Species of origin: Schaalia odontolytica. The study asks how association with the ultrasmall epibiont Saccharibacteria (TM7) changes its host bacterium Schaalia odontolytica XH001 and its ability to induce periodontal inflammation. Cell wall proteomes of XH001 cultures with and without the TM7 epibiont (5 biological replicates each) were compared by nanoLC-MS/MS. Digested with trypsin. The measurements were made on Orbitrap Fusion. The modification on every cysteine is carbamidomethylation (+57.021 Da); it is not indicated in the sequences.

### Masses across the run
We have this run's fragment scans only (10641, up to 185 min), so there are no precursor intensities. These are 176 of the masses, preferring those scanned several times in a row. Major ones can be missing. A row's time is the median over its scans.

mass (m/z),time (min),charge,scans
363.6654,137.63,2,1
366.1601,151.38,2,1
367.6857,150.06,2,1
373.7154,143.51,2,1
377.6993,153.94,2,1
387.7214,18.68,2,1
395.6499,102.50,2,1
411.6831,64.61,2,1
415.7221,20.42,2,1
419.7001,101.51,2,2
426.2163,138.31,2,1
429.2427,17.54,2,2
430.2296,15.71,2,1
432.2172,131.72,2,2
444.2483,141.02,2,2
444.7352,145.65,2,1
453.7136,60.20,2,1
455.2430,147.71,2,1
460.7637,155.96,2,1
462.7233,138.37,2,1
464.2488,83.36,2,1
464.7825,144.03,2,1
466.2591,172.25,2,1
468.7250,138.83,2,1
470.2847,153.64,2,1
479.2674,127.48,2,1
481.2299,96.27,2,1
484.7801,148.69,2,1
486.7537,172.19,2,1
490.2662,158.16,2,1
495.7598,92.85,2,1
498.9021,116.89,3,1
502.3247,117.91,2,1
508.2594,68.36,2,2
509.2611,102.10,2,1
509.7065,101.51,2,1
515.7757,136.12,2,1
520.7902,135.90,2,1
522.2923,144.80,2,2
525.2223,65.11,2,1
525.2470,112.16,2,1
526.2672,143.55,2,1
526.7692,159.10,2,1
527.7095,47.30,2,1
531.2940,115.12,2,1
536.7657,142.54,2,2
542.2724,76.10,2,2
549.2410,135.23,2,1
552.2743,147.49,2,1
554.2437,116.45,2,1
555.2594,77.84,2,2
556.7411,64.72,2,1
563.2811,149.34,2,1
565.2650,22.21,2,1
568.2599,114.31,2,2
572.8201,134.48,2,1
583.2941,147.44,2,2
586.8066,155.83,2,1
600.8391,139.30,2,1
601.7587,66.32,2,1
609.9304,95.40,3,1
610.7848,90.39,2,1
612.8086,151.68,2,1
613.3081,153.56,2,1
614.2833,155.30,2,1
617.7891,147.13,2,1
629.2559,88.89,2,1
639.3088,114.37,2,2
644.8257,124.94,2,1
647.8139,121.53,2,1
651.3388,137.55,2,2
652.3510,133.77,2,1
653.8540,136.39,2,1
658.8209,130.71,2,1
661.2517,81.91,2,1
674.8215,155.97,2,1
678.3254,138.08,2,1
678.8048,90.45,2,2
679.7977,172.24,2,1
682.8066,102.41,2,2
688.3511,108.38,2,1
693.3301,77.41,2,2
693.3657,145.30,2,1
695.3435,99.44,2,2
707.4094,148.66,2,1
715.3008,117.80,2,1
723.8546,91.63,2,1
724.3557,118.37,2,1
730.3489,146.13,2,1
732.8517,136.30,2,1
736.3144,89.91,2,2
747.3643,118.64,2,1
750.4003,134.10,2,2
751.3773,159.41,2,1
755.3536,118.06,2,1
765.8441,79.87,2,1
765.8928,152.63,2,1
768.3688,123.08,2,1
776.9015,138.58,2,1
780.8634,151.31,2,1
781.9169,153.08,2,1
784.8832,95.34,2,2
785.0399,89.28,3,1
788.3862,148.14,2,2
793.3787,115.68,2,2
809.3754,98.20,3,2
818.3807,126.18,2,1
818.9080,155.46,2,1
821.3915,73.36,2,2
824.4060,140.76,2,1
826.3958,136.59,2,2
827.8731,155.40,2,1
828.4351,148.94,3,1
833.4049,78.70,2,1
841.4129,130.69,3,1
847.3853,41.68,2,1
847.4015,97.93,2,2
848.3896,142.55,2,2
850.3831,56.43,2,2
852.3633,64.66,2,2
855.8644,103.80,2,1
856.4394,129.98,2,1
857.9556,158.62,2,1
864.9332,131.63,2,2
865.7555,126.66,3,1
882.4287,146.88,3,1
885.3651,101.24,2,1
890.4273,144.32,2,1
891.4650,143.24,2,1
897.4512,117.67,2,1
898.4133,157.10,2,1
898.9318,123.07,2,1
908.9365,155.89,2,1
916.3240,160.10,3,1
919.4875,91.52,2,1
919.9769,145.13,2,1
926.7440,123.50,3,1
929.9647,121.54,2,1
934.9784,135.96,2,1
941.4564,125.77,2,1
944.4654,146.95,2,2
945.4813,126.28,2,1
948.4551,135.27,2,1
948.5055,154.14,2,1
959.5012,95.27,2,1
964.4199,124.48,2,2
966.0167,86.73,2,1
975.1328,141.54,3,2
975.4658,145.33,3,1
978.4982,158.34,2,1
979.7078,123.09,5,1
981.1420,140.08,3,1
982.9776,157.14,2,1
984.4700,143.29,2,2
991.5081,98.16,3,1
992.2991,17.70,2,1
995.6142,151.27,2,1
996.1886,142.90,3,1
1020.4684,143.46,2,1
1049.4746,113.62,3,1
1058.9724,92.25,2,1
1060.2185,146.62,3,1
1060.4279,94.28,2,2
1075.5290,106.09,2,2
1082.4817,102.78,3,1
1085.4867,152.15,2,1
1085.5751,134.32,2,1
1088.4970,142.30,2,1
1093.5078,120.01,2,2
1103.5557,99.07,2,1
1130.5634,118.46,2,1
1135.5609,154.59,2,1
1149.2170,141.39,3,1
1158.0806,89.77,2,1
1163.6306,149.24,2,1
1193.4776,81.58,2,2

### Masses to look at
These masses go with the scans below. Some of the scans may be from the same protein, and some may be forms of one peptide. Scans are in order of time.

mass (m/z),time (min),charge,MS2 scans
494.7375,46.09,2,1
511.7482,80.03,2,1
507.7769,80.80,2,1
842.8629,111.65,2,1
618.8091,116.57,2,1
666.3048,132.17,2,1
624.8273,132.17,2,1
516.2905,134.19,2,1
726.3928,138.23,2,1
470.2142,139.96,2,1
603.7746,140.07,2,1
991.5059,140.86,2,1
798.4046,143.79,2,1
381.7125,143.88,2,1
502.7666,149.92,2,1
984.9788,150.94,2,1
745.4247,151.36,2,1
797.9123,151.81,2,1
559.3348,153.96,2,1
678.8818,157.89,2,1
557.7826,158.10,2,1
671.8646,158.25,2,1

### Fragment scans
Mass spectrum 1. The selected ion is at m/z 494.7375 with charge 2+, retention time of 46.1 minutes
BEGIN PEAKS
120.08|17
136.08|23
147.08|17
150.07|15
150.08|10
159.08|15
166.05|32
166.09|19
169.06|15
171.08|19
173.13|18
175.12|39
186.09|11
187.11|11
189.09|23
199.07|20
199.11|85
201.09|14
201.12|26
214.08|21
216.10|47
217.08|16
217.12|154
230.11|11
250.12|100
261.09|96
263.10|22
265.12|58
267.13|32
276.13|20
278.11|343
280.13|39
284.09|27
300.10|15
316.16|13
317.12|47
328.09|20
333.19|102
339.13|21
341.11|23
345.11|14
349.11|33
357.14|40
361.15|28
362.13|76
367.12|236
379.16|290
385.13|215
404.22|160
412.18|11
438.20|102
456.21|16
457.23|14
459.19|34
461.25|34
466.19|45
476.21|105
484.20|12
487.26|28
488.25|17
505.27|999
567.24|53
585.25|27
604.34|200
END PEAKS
Best hit: [Gln->pyro-Glu]-QGDTVTAGTR, probability 99%
From: biotin carboxylase (FOC40_07055, A0A857AAY4)
Peak identities:
175.12	y1
333.19	y3
404.22	y4
505.27	y5
604.34	y6
169.06	b2
284.09	b3
385.13	b4
484.20	b5
585.25	b6
316.16	y3-NH3
487.26	y5-H2O
488.25	y5-NH3
367.12	b4-H2O
466.19	b5-H2O
567.24	b6-H2O
357.14	a4
456.21	a5
159.08	internal-GT
173.13	internal-TV-CO
189.09	internal-DT-CO
199.07	internal-DT-H2O
201.12	internal-TV
217.08	internal-DT
230.11	internal-TAG

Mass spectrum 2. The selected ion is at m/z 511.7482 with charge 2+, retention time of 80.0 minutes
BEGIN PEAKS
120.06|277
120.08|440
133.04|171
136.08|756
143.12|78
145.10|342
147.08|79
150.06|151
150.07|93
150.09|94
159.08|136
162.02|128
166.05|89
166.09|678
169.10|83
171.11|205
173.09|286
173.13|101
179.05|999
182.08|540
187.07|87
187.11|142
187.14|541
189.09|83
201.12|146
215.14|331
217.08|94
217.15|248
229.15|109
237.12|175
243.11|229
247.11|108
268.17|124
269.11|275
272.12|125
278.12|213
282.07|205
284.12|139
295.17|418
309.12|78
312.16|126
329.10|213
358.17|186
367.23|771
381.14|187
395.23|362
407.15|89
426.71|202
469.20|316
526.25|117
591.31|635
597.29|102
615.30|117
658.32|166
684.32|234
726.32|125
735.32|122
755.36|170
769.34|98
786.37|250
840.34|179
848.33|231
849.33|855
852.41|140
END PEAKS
Best hit: ATGQSVNQAF, probability 99%
From: Penicillin-binding protein (CYJ22_06135, A0A2I1HZT7)
Peak identities:
166.09	y1
237.12	y2
173.09	b2
358.17	b4
658.32	b7
786.37	b8
526.25	b6-H2O
769.34	b8-NH3
145.10	a2
120.08	Imm-F

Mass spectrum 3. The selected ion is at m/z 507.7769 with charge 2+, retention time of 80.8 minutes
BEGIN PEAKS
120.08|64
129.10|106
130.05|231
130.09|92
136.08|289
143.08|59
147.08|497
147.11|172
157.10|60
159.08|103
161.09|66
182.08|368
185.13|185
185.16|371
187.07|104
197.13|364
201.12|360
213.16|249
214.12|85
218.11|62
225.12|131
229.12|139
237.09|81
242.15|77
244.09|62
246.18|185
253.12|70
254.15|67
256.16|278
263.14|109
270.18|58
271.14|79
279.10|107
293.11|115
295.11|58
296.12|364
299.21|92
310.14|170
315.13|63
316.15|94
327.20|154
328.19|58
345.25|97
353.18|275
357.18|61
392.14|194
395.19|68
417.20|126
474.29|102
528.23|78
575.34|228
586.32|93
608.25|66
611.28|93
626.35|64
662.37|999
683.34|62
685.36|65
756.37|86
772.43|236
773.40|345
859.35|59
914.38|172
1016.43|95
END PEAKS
Best hit: [Gln->pyro-Glu]-QLQSTEVVK, probability 99%
From: Tyrosine--tRNA ligase (tyrS, A0A857A6H5)
Peak identities:
147.11	y1
246.18	y2
345.25	y3
474.29	y4
575.34	y5
662.37	y6
225.12	b2
353.18	b3
129.10	y1-H2O
130.09	y1-NH3
773.40	y7-NH3
197.13	a2
328.19	internal-EVV
417.20	internal-STEV

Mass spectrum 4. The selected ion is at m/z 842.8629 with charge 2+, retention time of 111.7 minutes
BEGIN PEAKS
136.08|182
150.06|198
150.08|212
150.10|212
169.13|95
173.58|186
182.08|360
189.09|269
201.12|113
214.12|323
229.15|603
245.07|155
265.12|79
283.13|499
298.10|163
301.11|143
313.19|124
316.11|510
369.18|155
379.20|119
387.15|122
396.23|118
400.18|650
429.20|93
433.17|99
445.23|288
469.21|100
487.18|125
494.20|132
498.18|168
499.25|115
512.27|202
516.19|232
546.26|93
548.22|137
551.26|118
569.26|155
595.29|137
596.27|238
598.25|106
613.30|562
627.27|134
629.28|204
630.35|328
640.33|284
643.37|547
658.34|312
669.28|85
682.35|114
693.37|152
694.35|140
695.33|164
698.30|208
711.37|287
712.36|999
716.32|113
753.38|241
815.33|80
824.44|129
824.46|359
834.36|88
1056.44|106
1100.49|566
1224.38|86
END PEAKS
Best hit: EADEALSLGGDDAASTY, probability 90%
From: biotin carboxylase (FOC40_07055, A0A857AAY4)
Peak identities:
182.08	y1
283.13	y2
627.27	y6
1056.44	y11
316.11	b3
516.19	b5
629.28	b6
716.32	b7
265.12	y2-H2O
298.10	b3-H2O
498.18	b5-H2O
698.30	b7-H2O
834.36	p-NH3++
387.15	internal-ADEA
429.20	internal-DEAL
136.08	Imm-Y

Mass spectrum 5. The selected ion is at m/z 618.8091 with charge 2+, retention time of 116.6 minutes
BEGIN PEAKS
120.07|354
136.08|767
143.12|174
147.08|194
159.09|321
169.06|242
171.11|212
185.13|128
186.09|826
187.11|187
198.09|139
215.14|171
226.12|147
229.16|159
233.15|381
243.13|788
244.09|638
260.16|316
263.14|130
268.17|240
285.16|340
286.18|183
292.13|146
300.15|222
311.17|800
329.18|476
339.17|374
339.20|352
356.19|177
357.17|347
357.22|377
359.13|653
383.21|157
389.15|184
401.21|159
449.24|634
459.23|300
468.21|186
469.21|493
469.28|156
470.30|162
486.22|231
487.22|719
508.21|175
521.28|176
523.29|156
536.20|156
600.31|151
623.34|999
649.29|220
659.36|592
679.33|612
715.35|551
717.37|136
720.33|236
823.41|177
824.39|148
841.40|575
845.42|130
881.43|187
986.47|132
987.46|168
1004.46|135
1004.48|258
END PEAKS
Best hit: GQVALDEAGYIT, probability 99%
From: Thioredoxin reductase (trxB, A0A857A6Q9)
Peak identities:
120.07	y1
233.15	y2
881.43	y8
186.09	b2
285.16	b3
356.19	b4
469.28	b5
841.40	b9
1004.46	b10
215.14	y2-H2O
169.06	b2-NH3
339.17	b4-NH3
823.41	b9-H2O
986.47	b10-H2O
292.13	internal-AGY
300.15	internal-ALD
136.08	Imm-Y

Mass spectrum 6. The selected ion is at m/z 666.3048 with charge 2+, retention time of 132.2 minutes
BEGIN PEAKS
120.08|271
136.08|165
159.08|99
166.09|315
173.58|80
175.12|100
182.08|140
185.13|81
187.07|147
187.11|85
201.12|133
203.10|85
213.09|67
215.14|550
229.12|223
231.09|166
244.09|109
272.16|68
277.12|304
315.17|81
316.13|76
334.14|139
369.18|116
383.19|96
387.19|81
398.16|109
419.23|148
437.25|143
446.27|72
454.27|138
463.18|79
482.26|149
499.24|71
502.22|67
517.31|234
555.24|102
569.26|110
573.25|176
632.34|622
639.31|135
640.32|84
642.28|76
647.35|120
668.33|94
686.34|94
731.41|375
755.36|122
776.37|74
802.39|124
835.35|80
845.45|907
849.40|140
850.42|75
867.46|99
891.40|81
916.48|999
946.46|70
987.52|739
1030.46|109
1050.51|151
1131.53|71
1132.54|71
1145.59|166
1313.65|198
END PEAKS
Best hit: IASDEGISYTEF, probability 99%
From: Tyrosine--tRNA ligase (tyrS, A0A857A6H5)
Peak identities:
166.09	y1
185.13	b2
272.16	b3
387.19	b4
573.25	b6
686.34	b7
277.12	y2-H2O
369.18	b4-H2O
555.24	b6-H2O
668.33	b7-H2O
755.36	b8-H2O
120.08	Imm-F
136.08	Imm-Y

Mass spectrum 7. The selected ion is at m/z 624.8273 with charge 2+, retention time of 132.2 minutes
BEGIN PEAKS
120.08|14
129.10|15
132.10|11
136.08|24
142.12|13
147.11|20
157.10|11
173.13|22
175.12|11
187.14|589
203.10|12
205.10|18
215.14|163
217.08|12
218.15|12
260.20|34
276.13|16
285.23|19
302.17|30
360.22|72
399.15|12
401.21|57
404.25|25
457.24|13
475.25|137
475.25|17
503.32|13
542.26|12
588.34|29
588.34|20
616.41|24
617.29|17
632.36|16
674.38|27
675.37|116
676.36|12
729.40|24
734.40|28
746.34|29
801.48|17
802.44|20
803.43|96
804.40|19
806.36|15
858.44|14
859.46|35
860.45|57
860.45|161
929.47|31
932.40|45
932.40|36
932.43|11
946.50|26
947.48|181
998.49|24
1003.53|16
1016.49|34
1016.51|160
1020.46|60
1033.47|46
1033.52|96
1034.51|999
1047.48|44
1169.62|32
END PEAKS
Best hit: TISSGGASIN[Deamidated]NVK, probability 98%
From: Tyrosine--tRNA ligase (tyrS, A0A857A6H5)
Peak identities:
147.11	y1
360.22	y3
475.25	y4
588.34	y5
675.37	y6
803.43	y8
860.45	y9
947.48	y10
1034.51	y11
215.14	b2
302.17	b3
129.10	y1-H2O
457.24	y4-H2O
929.47	y10-H2O
1016.49	y11-H2O
187.14	a2

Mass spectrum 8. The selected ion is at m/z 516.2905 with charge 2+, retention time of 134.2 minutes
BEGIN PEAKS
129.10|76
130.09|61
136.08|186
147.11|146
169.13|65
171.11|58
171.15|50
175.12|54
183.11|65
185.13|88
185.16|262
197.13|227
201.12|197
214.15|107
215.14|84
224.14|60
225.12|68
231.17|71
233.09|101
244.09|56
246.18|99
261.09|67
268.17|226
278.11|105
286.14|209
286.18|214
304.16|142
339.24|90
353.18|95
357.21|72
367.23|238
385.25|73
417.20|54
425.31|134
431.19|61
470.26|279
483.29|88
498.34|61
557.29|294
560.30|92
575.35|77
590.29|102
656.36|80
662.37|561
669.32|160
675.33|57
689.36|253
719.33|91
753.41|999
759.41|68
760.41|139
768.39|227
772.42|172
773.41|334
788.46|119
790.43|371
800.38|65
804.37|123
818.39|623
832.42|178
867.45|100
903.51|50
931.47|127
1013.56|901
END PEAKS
Compared with scan 3, this peptide measures about 17.03 Da heavier. Shared peaks include that scan's y1, y2 and y6.
Best hit: QLQSTEVVK, probability 99%
From: Tyrosine--tRNA ligase (tyrS, A0A857A6H5)
Peak identities:
147.11	y1
246.18	y2
662.37	y6
790.43	y7
903.51	y8
129.10	y1-H2O
130.09	y1-NH3
772.42	y7-H2O
773.41	y7-NH3
224.14	b2-H2O
225.12	b2-NH3
353.18	b3-NH3
669.32	b6-H2O
768.39	b7-H2O
867.45	b8-H2O
214.15	a2
417.20	internal-STEV

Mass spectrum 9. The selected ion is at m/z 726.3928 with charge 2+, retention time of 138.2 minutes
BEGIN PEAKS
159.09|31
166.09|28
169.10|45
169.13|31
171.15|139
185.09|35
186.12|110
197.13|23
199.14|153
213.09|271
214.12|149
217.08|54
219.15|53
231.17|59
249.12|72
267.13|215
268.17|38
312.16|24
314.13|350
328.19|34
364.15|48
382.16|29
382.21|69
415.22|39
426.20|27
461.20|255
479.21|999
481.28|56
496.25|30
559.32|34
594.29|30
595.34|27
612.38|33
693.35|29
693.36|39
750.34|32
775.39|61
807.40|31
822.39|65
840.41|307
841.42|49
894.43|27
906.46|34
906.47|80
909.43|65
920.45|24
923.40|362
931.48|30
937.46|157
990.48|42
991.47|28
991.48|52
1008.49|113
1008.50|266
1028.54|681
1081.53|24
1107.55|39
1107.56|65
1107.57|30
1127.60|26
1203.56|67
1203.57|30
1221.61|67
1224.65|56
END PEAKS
Best hit: GVAPVPGVSEPVTSR, probability 55%
From: biotin carboxylase (FOC40_07055, A0A857AAY4), if the peptide is right
Peak identities:
559.32	y5
775.39	y7
931.48	y9
1028.54	y10
1127.60	y11
1224.65	y12

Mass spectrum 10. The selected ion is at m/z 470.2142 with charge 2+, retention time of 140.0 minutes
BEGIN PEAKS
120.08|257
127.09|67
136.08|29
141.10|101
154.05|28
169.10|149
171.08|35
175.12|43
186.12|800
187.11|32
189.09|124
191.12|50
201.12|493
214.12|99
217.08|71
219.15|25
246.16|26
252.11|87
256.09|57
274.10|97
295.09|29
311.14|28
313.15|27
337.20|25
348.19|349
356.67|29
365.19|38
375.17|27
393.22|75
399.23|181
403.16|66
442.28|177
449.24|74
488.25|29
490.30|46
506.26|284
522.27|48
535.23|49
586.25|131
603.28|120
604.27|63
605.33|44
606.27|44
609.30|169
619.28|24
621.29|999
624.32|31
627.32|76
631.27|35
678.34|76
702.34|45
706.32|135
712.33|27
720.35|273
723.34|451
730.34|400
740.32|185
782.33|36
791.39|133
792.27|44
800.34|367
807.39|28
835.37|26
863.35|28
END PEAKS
Best hit: SENSEFAR, probability 99%
From: biotin carboxylase (FOC40_07055, A0A857AAY4)
Peak identities:
175.12	y1
246.16	y2
393.22	y3
522.27	y4
609.30	y5
723.34	y6
217.08	b2
706.32	y6-NH3
189.09	a2
120.08	Imm-F

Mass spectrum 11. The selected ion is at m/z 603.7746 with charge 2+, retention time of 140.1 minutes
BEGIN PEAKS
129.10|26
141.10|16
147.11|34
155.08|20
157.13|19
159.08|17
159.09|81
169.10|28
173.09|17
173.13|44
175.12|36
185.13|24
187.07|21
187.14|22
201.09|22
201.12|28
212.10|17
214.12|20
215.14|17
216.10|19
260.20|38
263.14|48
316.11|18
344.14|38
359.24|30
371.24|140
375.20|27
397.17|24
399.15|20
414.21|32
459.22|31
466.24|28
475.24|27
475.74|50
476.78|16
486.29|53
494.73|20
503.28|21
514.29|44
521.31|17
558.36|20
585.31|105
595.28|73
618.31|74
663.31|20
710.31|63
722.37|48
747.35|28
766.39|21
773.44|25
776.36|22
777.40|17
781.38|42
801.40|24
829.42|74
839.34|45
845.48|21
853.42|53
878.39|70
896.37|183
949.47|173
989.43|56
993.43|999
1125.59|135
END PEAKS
Best hit: NVPGEDEFSGR, probability 99%
From: Thioredoxin reductase (trxB, A0A857A6Q9)
Peak identities:
175.12	y1
466.24	y4
595.28	y5
710.31	y6
839.34	y7
896.37	y8
993.43	y9
214.12	b2
399.15	internal-PGED

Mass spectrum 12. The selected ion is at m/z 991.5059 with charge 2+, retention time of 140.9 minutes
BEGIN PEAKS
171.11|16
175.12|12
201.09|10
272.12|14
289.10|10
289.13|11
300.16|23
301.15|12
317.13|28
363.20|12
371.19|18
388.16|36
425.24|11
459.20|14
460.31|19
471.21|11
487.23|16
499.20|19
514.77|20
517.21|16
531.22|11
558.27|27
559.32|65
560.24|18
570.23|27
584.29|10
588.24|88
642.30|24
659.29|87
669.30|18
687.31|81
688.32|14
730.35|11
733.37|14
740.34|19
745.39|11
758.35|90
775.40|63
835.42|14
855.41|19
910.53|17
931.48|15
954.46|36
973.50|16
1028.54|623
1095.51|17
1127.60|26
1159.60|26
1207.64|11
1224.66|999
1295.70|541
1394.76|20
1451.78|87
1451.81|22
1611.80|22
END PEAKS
Best hit: VAEACGVAPVPGVSEPVTSR, probability 99%
From: biotin carboxylase (FOC40_07055, A0A857AAY4)
Peak identities:
175.12	y1
363.20	y3
559.32	y5
775.40	y7
931.48	y9
1028.54	y10
514.77	y10++
1127.60	y11
1224.66	y12
1295.70	y13
1394.76	y14
1451.78	y15
1611.80	y16
171.11	b2
300.16	b3
371.19	b4
531.22	b5
588.24	b6
687.31	b7
758.35	b8
855.41	b9
954.46	b10
570.23	b6-H2O
669.30	b7-H2O
740.34	b8-H2O
730.35	a8
201.09	internal-AE
272.12	internal-AEA
289.10	internal-ACG
317.13	internal-CGV
388.16	internal-ACGV

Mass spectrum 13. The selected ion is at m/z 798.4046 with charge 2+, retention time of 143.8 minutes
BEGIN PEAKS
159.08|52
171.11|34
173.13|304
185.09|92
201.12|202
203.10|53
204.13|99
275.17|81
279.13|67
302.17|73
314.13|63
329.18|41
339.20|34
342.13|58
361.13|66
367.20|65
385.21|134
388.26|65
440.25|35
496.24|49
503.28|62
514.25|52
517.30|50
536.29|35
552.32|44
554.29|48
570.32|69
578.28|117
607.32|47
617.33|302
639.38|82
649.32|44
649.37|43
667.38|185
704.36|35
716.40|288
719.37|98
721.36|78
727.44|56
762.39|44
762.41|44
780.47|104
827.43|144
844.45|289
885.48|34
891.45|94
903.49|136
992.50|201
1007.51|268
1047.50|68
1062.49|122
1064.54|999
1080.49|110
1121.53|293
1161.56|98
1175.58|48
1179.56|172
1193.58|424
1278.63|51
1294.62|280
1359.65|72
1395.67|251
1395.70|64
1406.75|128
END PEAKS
Best hit: SITTEGYQVNDLAGK, probability 90%
From: Penicillin-binding protein (CYJ22_06135, A0A2I1HZT7)
Peak identities:
204.13	y2
275.17	y3
388.26	y4
503.28	y5
617.33	y6
716.40	y7
844.45	y8
1007.51	y9
1064.54	y10
1193.58	y11
1294.62	y12
1395.67	y13
201.12	b2
302.17	b3
827.43	y8-NH3
1047.50	y10-NH3
1175.58	y11-H2O
385.21	b4-H2O
514.25	b5-H2O
173.13	a2
185.09	internal-TT-H2O
203.10	internal-TT

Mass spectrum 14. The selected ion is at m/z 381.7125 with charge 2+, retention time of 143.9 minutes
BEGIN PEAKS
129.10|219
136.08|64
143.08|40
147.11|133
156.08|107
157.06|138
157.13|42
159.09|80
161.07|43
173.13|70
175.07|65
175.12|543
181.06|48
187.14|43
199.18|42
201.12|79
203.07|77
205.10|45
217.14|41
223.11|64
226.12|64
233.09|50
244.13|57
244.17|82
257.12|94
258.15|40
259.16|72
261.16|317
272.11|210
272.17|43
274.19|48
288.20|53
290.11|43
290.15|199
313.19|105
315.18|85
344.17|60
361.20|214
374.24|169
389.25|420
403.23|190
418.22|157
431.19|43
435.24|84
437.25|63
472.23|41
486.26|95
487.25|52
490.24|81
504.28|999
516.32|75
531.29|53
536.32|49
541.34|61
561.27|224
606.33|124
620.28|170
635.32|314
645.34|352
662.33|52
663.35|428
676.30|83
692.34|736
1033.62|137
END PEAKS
Best hit: VGTMLNK, probability 90%
From: Tyrosine--tRNA ligase (tyrS, A0A857A6H5)
Peak identities:
147.11	y1
261.16	y2
374.24	y3
606.33	y5
663.35	y6
258.15	b3
244.13	y2-NH3
645.34	y6-H2O
129.10	a2
272.11	internal-GTM-H2O
290.11	internal-GTM

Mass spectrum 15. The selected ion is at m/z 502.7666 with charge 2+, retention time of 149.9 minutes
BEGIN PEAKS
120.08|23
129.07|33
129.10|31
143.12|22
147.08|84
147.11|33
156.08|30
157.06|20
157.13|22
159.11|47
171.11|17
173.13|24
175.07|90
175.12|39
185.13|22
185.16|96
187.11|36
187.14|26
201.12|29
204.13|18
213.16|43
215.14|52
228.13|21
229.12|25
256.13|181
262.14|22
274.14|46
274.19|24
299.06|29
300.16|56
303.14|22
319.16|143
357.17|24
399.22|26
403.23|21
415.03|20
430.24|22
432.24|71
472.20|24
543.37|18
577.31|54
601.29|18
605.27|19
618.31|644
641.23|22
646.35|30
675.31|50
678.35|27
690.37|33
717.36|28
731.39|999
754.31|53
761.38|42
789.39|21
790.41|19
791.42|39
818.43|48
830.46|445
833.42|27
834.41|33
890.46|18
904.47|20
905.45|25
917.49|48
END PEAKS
Best hit: SSVIDALGDK, probability 99%
From: biotin carboxylase (FOC40_07055, A0A857AAY4)
Peak identities:
147.11	y1
262.14	y2
319.16	y3
432.24	y4
618.31	y6
731.39	y7
830.46	y8
917.49	y9
175.07	b2
274.14	b3
129.10	y1-H2O
157.06	b2-H2O
256.13	b3-H2O
147.08	a2
143.12	internal-LG-CO
157.13	internal-AL-CO
159.11	internal-SV-CO
171.11	internal-LG
185.13	internal-AL
185.16	internal-VI-CO
187.11	internal-SV
201.12	internal-ID-CO
213.16	internal-VI
229.12	internal-ID
300.16	internal-IDA
357.17	internal-DALG
399.22	internal-VIDA

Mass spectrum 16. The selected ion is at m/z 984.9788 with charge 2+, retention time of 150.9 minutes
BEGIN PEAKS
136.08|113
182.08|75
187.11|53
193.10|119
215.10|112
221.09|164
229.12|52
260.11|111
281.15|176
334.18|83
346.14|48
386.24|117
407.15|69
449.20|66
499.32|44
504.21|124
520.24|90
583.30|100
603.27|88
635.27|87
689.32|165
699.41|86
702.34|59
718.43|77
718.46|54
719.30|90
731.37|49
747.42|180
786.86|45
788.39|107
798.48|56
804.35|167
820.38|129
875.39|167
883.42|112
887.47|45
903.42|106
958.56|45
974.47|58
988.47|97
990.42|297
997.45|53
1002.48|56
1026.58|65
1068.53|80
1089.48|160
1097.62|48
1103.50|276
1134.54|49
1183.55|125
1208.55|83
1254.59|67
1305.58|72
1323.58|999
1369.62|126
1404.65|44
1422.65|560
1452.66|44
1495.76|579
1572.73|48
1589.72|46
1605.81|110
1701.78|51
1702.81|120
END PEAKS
Best hit: DVMQPDDAADLVAELPAAK, probability 99%
From: Magnesium transporter (CYJ22_03605, A0A2I1I140)
Peak identities:
386.24	y4
499.32	y5
699.41	y7
798.48	y8
1026.58	y10
1097.62	y11
1495.76	y15
215.10	b2
346.14	b3
1605.81	y16-H2O
1323.58	b13-H2O
187.11	a2

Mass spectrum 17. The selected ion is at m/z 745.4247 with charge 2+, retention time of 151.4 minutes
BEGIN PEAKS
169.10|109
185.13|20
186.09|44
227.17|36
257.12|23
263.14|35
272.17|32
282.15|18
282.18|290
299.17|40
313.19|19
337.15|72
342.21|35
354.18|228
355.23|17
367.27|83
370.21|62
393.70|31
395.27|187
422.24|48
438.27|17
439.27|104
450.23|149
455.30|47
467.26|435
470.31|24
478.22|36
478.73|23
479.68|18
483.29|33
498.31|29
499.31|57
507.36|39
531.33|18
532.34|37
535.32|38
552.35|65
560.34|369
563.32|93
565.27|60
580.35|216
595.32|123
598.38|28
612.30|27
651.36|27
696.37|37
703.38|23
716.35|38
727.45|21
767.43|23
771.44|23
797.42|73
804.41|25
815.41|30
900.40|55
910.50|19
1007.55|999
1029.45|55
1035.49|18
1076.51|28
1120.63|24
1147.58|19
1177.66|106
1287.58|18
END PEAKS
Best hit: IAQGLPLTTPPEPR, probability 99%
From: biotin carboxylase (FOC40_07055, A0A857AAY4)
Peak identities:
272.17	y2
595.32	y5
696.37	y6
797.42	y7
910.50	y8
1007.55	y9
1120.63	y10
1177.66	y11
185.13	b2
313.19	b3
370.21	b4
483.29	b5
580.35	b6
563.32	b6-NH3
342.21	a4
455.30	a5
552.35	a6
257.12	internal-AQG
299.17	internal-QGL

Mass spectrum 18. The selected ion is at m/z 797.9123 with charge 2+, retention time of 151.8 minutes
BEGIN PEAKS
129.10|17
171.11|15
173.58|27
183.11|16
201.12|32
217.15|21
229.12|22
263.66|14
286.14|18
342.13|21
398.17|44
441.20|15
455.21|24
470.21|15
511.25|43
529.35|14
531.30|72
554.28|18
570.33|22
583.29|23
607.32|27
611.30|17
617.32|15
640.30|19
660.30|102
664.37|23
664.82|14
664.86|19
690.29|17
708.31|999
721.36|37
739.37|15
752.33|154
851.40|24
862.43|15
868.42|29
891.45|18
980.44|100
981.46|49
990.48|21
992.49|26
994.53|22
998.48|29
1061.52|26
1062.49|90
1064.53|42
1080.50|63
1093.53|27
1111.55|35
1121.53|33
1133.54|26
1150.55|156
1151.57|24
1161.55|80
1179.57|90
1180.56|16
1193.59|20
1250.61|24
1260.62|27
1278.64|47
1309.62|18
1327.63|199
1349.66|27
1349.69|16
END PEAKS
Best hit: SIVTEGYQVNDLAGK picked at isotope +1, probability 60%
From: a variant or close relative of Penicillin-binding protein (CYJ22_06135, A0A2I1HZT7), if the peptide is right
Peak identities:
617.32	y6
1064.53	y10
1193.59	y11
201.12	b2
129.10	y1-H2O
990.48	y9-NH3
183.11	b2-H2O

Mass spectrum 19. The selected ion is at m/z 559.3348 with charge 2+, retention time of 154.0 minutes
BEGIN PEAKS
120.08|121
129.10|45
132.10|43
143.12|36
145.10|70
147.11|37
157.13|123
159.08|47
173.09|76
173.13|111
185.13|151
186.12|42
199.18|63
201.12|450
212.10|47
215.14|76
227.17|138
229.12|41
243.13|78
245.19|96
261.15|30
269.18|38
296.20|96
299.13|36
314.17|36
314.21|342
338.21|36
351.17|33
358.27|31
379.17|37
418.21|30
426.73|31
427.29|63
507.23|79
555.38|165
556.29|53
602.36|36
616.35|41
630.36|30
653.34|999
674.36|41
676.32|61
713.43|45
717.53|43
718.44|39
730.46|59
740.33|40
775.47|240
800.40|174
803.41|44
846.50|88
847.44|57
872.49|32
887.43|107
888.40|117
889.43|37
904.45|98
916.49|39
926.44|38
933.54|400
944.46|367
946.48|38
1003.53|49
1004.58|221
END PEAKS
Best hit: IASAGYPVVLK, probability 99%
From: biotin carboxylase (FOC40_07055, A0A857AAY4)
Peak identities:
147.11	y1
555.38	y5
718.44	y6
775.47	y7
846.50	y8
933.54	y9
1004.58	y10
185.13	b2
129.10	y1-H2O
157.13	a2
296.20	internal-PVV

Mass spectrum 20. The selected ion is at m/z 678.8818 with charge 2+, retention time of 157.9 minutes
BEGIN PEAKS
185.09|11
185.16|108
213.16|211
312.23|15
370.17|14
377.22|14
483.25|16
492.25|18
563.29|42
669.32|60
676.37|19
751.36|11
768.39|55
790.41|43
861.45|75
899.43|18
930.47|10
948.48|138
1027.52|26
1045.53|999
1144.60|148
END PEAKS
Best hit: IVVPSANIADVMK, probability 99%
From: Penicillin-binding protein (CYJ22_06135, A0A2I1HZT7)
Peak identities:
377.22	y3
492.25	y4
563.29	y5
676.37	y6
790.41	y7
861.45	y8
948.48	y9
1045.53	y10
1144.60	y11
213.16	b2
312.23	b3
930.47	y9-H2O
1027.52	y10-H2O
185.16	a2
185.09	internal-PS
370.17	internal-PSAN
483.25	internal-PSANI

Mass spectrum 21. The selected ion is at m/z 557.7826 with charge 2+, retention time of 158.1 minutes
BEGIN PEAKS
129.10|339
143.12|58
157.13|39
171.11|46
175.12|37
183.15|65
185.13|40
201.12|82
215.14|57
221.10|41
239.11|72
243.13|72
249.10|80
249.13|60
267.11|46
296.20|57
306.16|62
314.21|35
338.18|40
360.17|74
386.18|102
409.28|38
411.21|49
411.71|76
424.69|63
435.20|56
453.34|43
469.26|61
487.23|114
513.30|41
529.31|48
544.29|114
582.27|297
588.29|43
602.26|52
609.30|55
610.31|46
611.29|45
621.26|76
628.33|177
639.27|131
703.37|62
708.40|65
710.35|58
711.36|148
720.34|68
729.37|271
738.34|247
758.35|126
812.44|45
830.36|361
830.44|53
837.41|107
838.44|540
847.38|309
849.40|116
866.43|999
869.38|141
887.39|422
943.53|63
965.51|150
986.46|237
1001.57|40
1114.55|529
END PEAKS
Best hit: KVEGVDTHVM, probability 99%
From: Tyrosine--tRNA ligase (tyrS, A0A857A6H5)
Peak identities:
249.13	y2
386.18	y3
487.23	y4
602.26	y5
758.35	y7
887.39	y8
986.46	y9
513.30	b5
628.33	b6
729.37	b7
866.43	b8
965.51	b9
869.38	y8-H2O
610.31	b6-H2O
711.36	b7-H2O
849.40	b8-NH3
838.44	a8
1114.55	p
221.10	internal-TH-H2O
239.11	internal-TH
338.18	internal-THV

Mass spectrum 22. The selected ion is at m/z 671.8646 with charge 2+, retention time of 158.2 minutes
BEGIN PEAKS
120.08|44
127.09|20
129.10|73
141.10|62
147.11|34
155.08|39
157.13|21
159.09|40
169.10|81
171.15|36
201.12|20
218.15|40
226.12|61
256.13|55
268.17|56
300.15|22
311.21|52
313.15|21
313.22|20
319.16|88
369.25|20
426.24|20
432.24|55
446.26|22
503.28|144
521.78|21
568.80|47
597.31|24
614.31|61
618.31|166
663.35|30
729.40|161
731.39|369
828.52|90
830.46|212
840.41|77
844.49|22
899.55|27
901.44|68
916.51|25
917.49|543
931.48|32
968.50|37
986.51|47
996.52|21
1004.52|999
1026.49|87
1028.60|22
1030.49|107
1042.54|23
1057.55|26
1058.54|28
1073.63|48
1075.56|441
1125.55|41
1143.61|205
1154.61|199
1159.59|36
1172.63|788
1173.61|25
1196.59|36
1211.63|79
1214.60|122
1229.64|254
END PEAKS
Compared with scan 15, the neutral mass is about 338.20 Da heavier. The peaks in common include that scan's y1, y3, y4, y6, y7, y8 and y9.
Best hit: LGPASSVIDALGDK, probability 99%
From: biotin carboxylase (FOC40_07055, A0A857AAY4)
Peak identities:
147.11	y1
319.16	y3
432.24	y4
503.28	y5
618.31	y6
731.39	y7
830.46	y8
917.49	y9
1004.52	y10
1075.56	y11
1172.63	y12
1229.64	y13
268.17	b3
129.10	y1-H2O
986.51	y10-H2O
1057.55	y11-H2O
1058.54	y11-NH3
1154.61	y12-H2O
1211.63	y13-H2O
663.35	p-NH3++
127.09	internal-GP-CO
141.10	internal-PA-CO
155.08	internal-GP
169.10	internal-PA
226.12	internal-GPA
256.13	internal-PAS
300.15	internal-IDA
313.15	internal-GPAS

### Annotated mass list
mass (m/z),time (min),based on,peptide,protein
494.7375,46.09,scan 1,[Gln->pyro-Glu]-QGDTVTAGTR,biotin carboxylase (A0A857AAY4)
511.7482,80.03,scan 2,ATGQSVNQAF,Penicillin-binding protein (A0A2I1HZT7)
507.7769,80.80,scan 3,[Gln->pyro-Glu]-QLQSTEVVK,tyrS
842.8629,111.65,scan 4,EADEALSLGGDDAASTY,biotin carboxylase (A0A857AAY4)
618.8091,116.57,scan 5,GQVALDEAGYIT,trxB
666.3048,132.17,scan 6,IASDEGISYTEF,tyrS
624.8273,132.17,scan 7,TISSGGASIN[Deamidated]NVK,tyrS
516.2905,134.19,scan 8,QLQSTEVVK,tyrS
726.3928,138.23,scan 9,GVAPVPGVSEPVTSR (uncertain),"biotin carboxylase (A0A857AAY4), if the peptide is right"
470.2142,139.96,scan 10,SENSEFAR,biotin carboxylase (A0A857AAY4)
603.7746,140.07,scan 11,NVPGEDEFSGR,trxB
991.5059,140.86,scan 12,VAEACGVAPVPGVSEPVTSR,biotin carboxylase (A0A857AAY4)
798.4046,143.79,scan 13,SITTEGYQVNDLAGK,Penicillin-binding protein (A0A2I1HZT7)
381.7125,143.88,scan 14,VGTMLNK,tyrS
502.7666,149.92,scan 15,SSVIDALGDK,biotin carboxylase (A0A857AAY4)
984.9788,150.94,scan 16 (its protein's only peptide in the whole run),DVMQPDDAADLVAELPAAK,Magnesium transporter (A0A2I1I140) (rests on one peptide)
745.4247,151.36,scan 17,IAQGLPLTTPPEPR,biotin carboxylase (A0A857AAY4)
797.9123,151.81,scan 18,SIVTEGYQVNDLAGK picked at isotope +1 (uncertain),"a variant or close relative of Penicillin-binding protein (A0A2I1HZT7), if the peptide is right"
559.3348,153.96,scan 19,IASAGYPVVLK,biotin carboxylase (A0A857AAY4)
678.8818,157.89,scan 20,IVVPSANIADVMK,Penicillin-binding protein (A0A2I1HZT7)
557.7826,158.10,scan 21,KVEGVDTHVM,tyrS
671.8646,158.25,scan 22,LGPASSVIDALGDK,biotin carboxylase (A0A857AAY4)

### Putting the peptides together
- Scans 1, 4, 10, 12, 15, 17, 19 and 22: 8 peptides of biotin carboxylase (FOC40_07055, A0A857AAY4). These scans cover residues 46-62, 88-95, 105-118, 124-143, 150-160, 313-326 and 577-586 of its 597 residues. Scan 9 may belong here too.
- Scans 2, 13 and 20: 3 peptides of Penicillin-binding protein (CYJ22_06135, A0A2I1HZT7). These scans cover residues 89-101, 449-463 and 472-481 of its 707 residues. Scan 18 may belong here too.
- Scans 3, 6, 7, 8, 14 and 21: 5 peptides of Tyrosine--tRNA ligase (tyrS, A0A857A6H5). These scans cover residues 87-95, 144-150, 157-168, 209-218 and 374-386 of its 420 residues.
- Scans 5 and 11: 2 peptides of Thioredoxin reductase (trxB, A0A857A6Q9). These scans cover residues 153-163 and 282-293 of its 345 residues.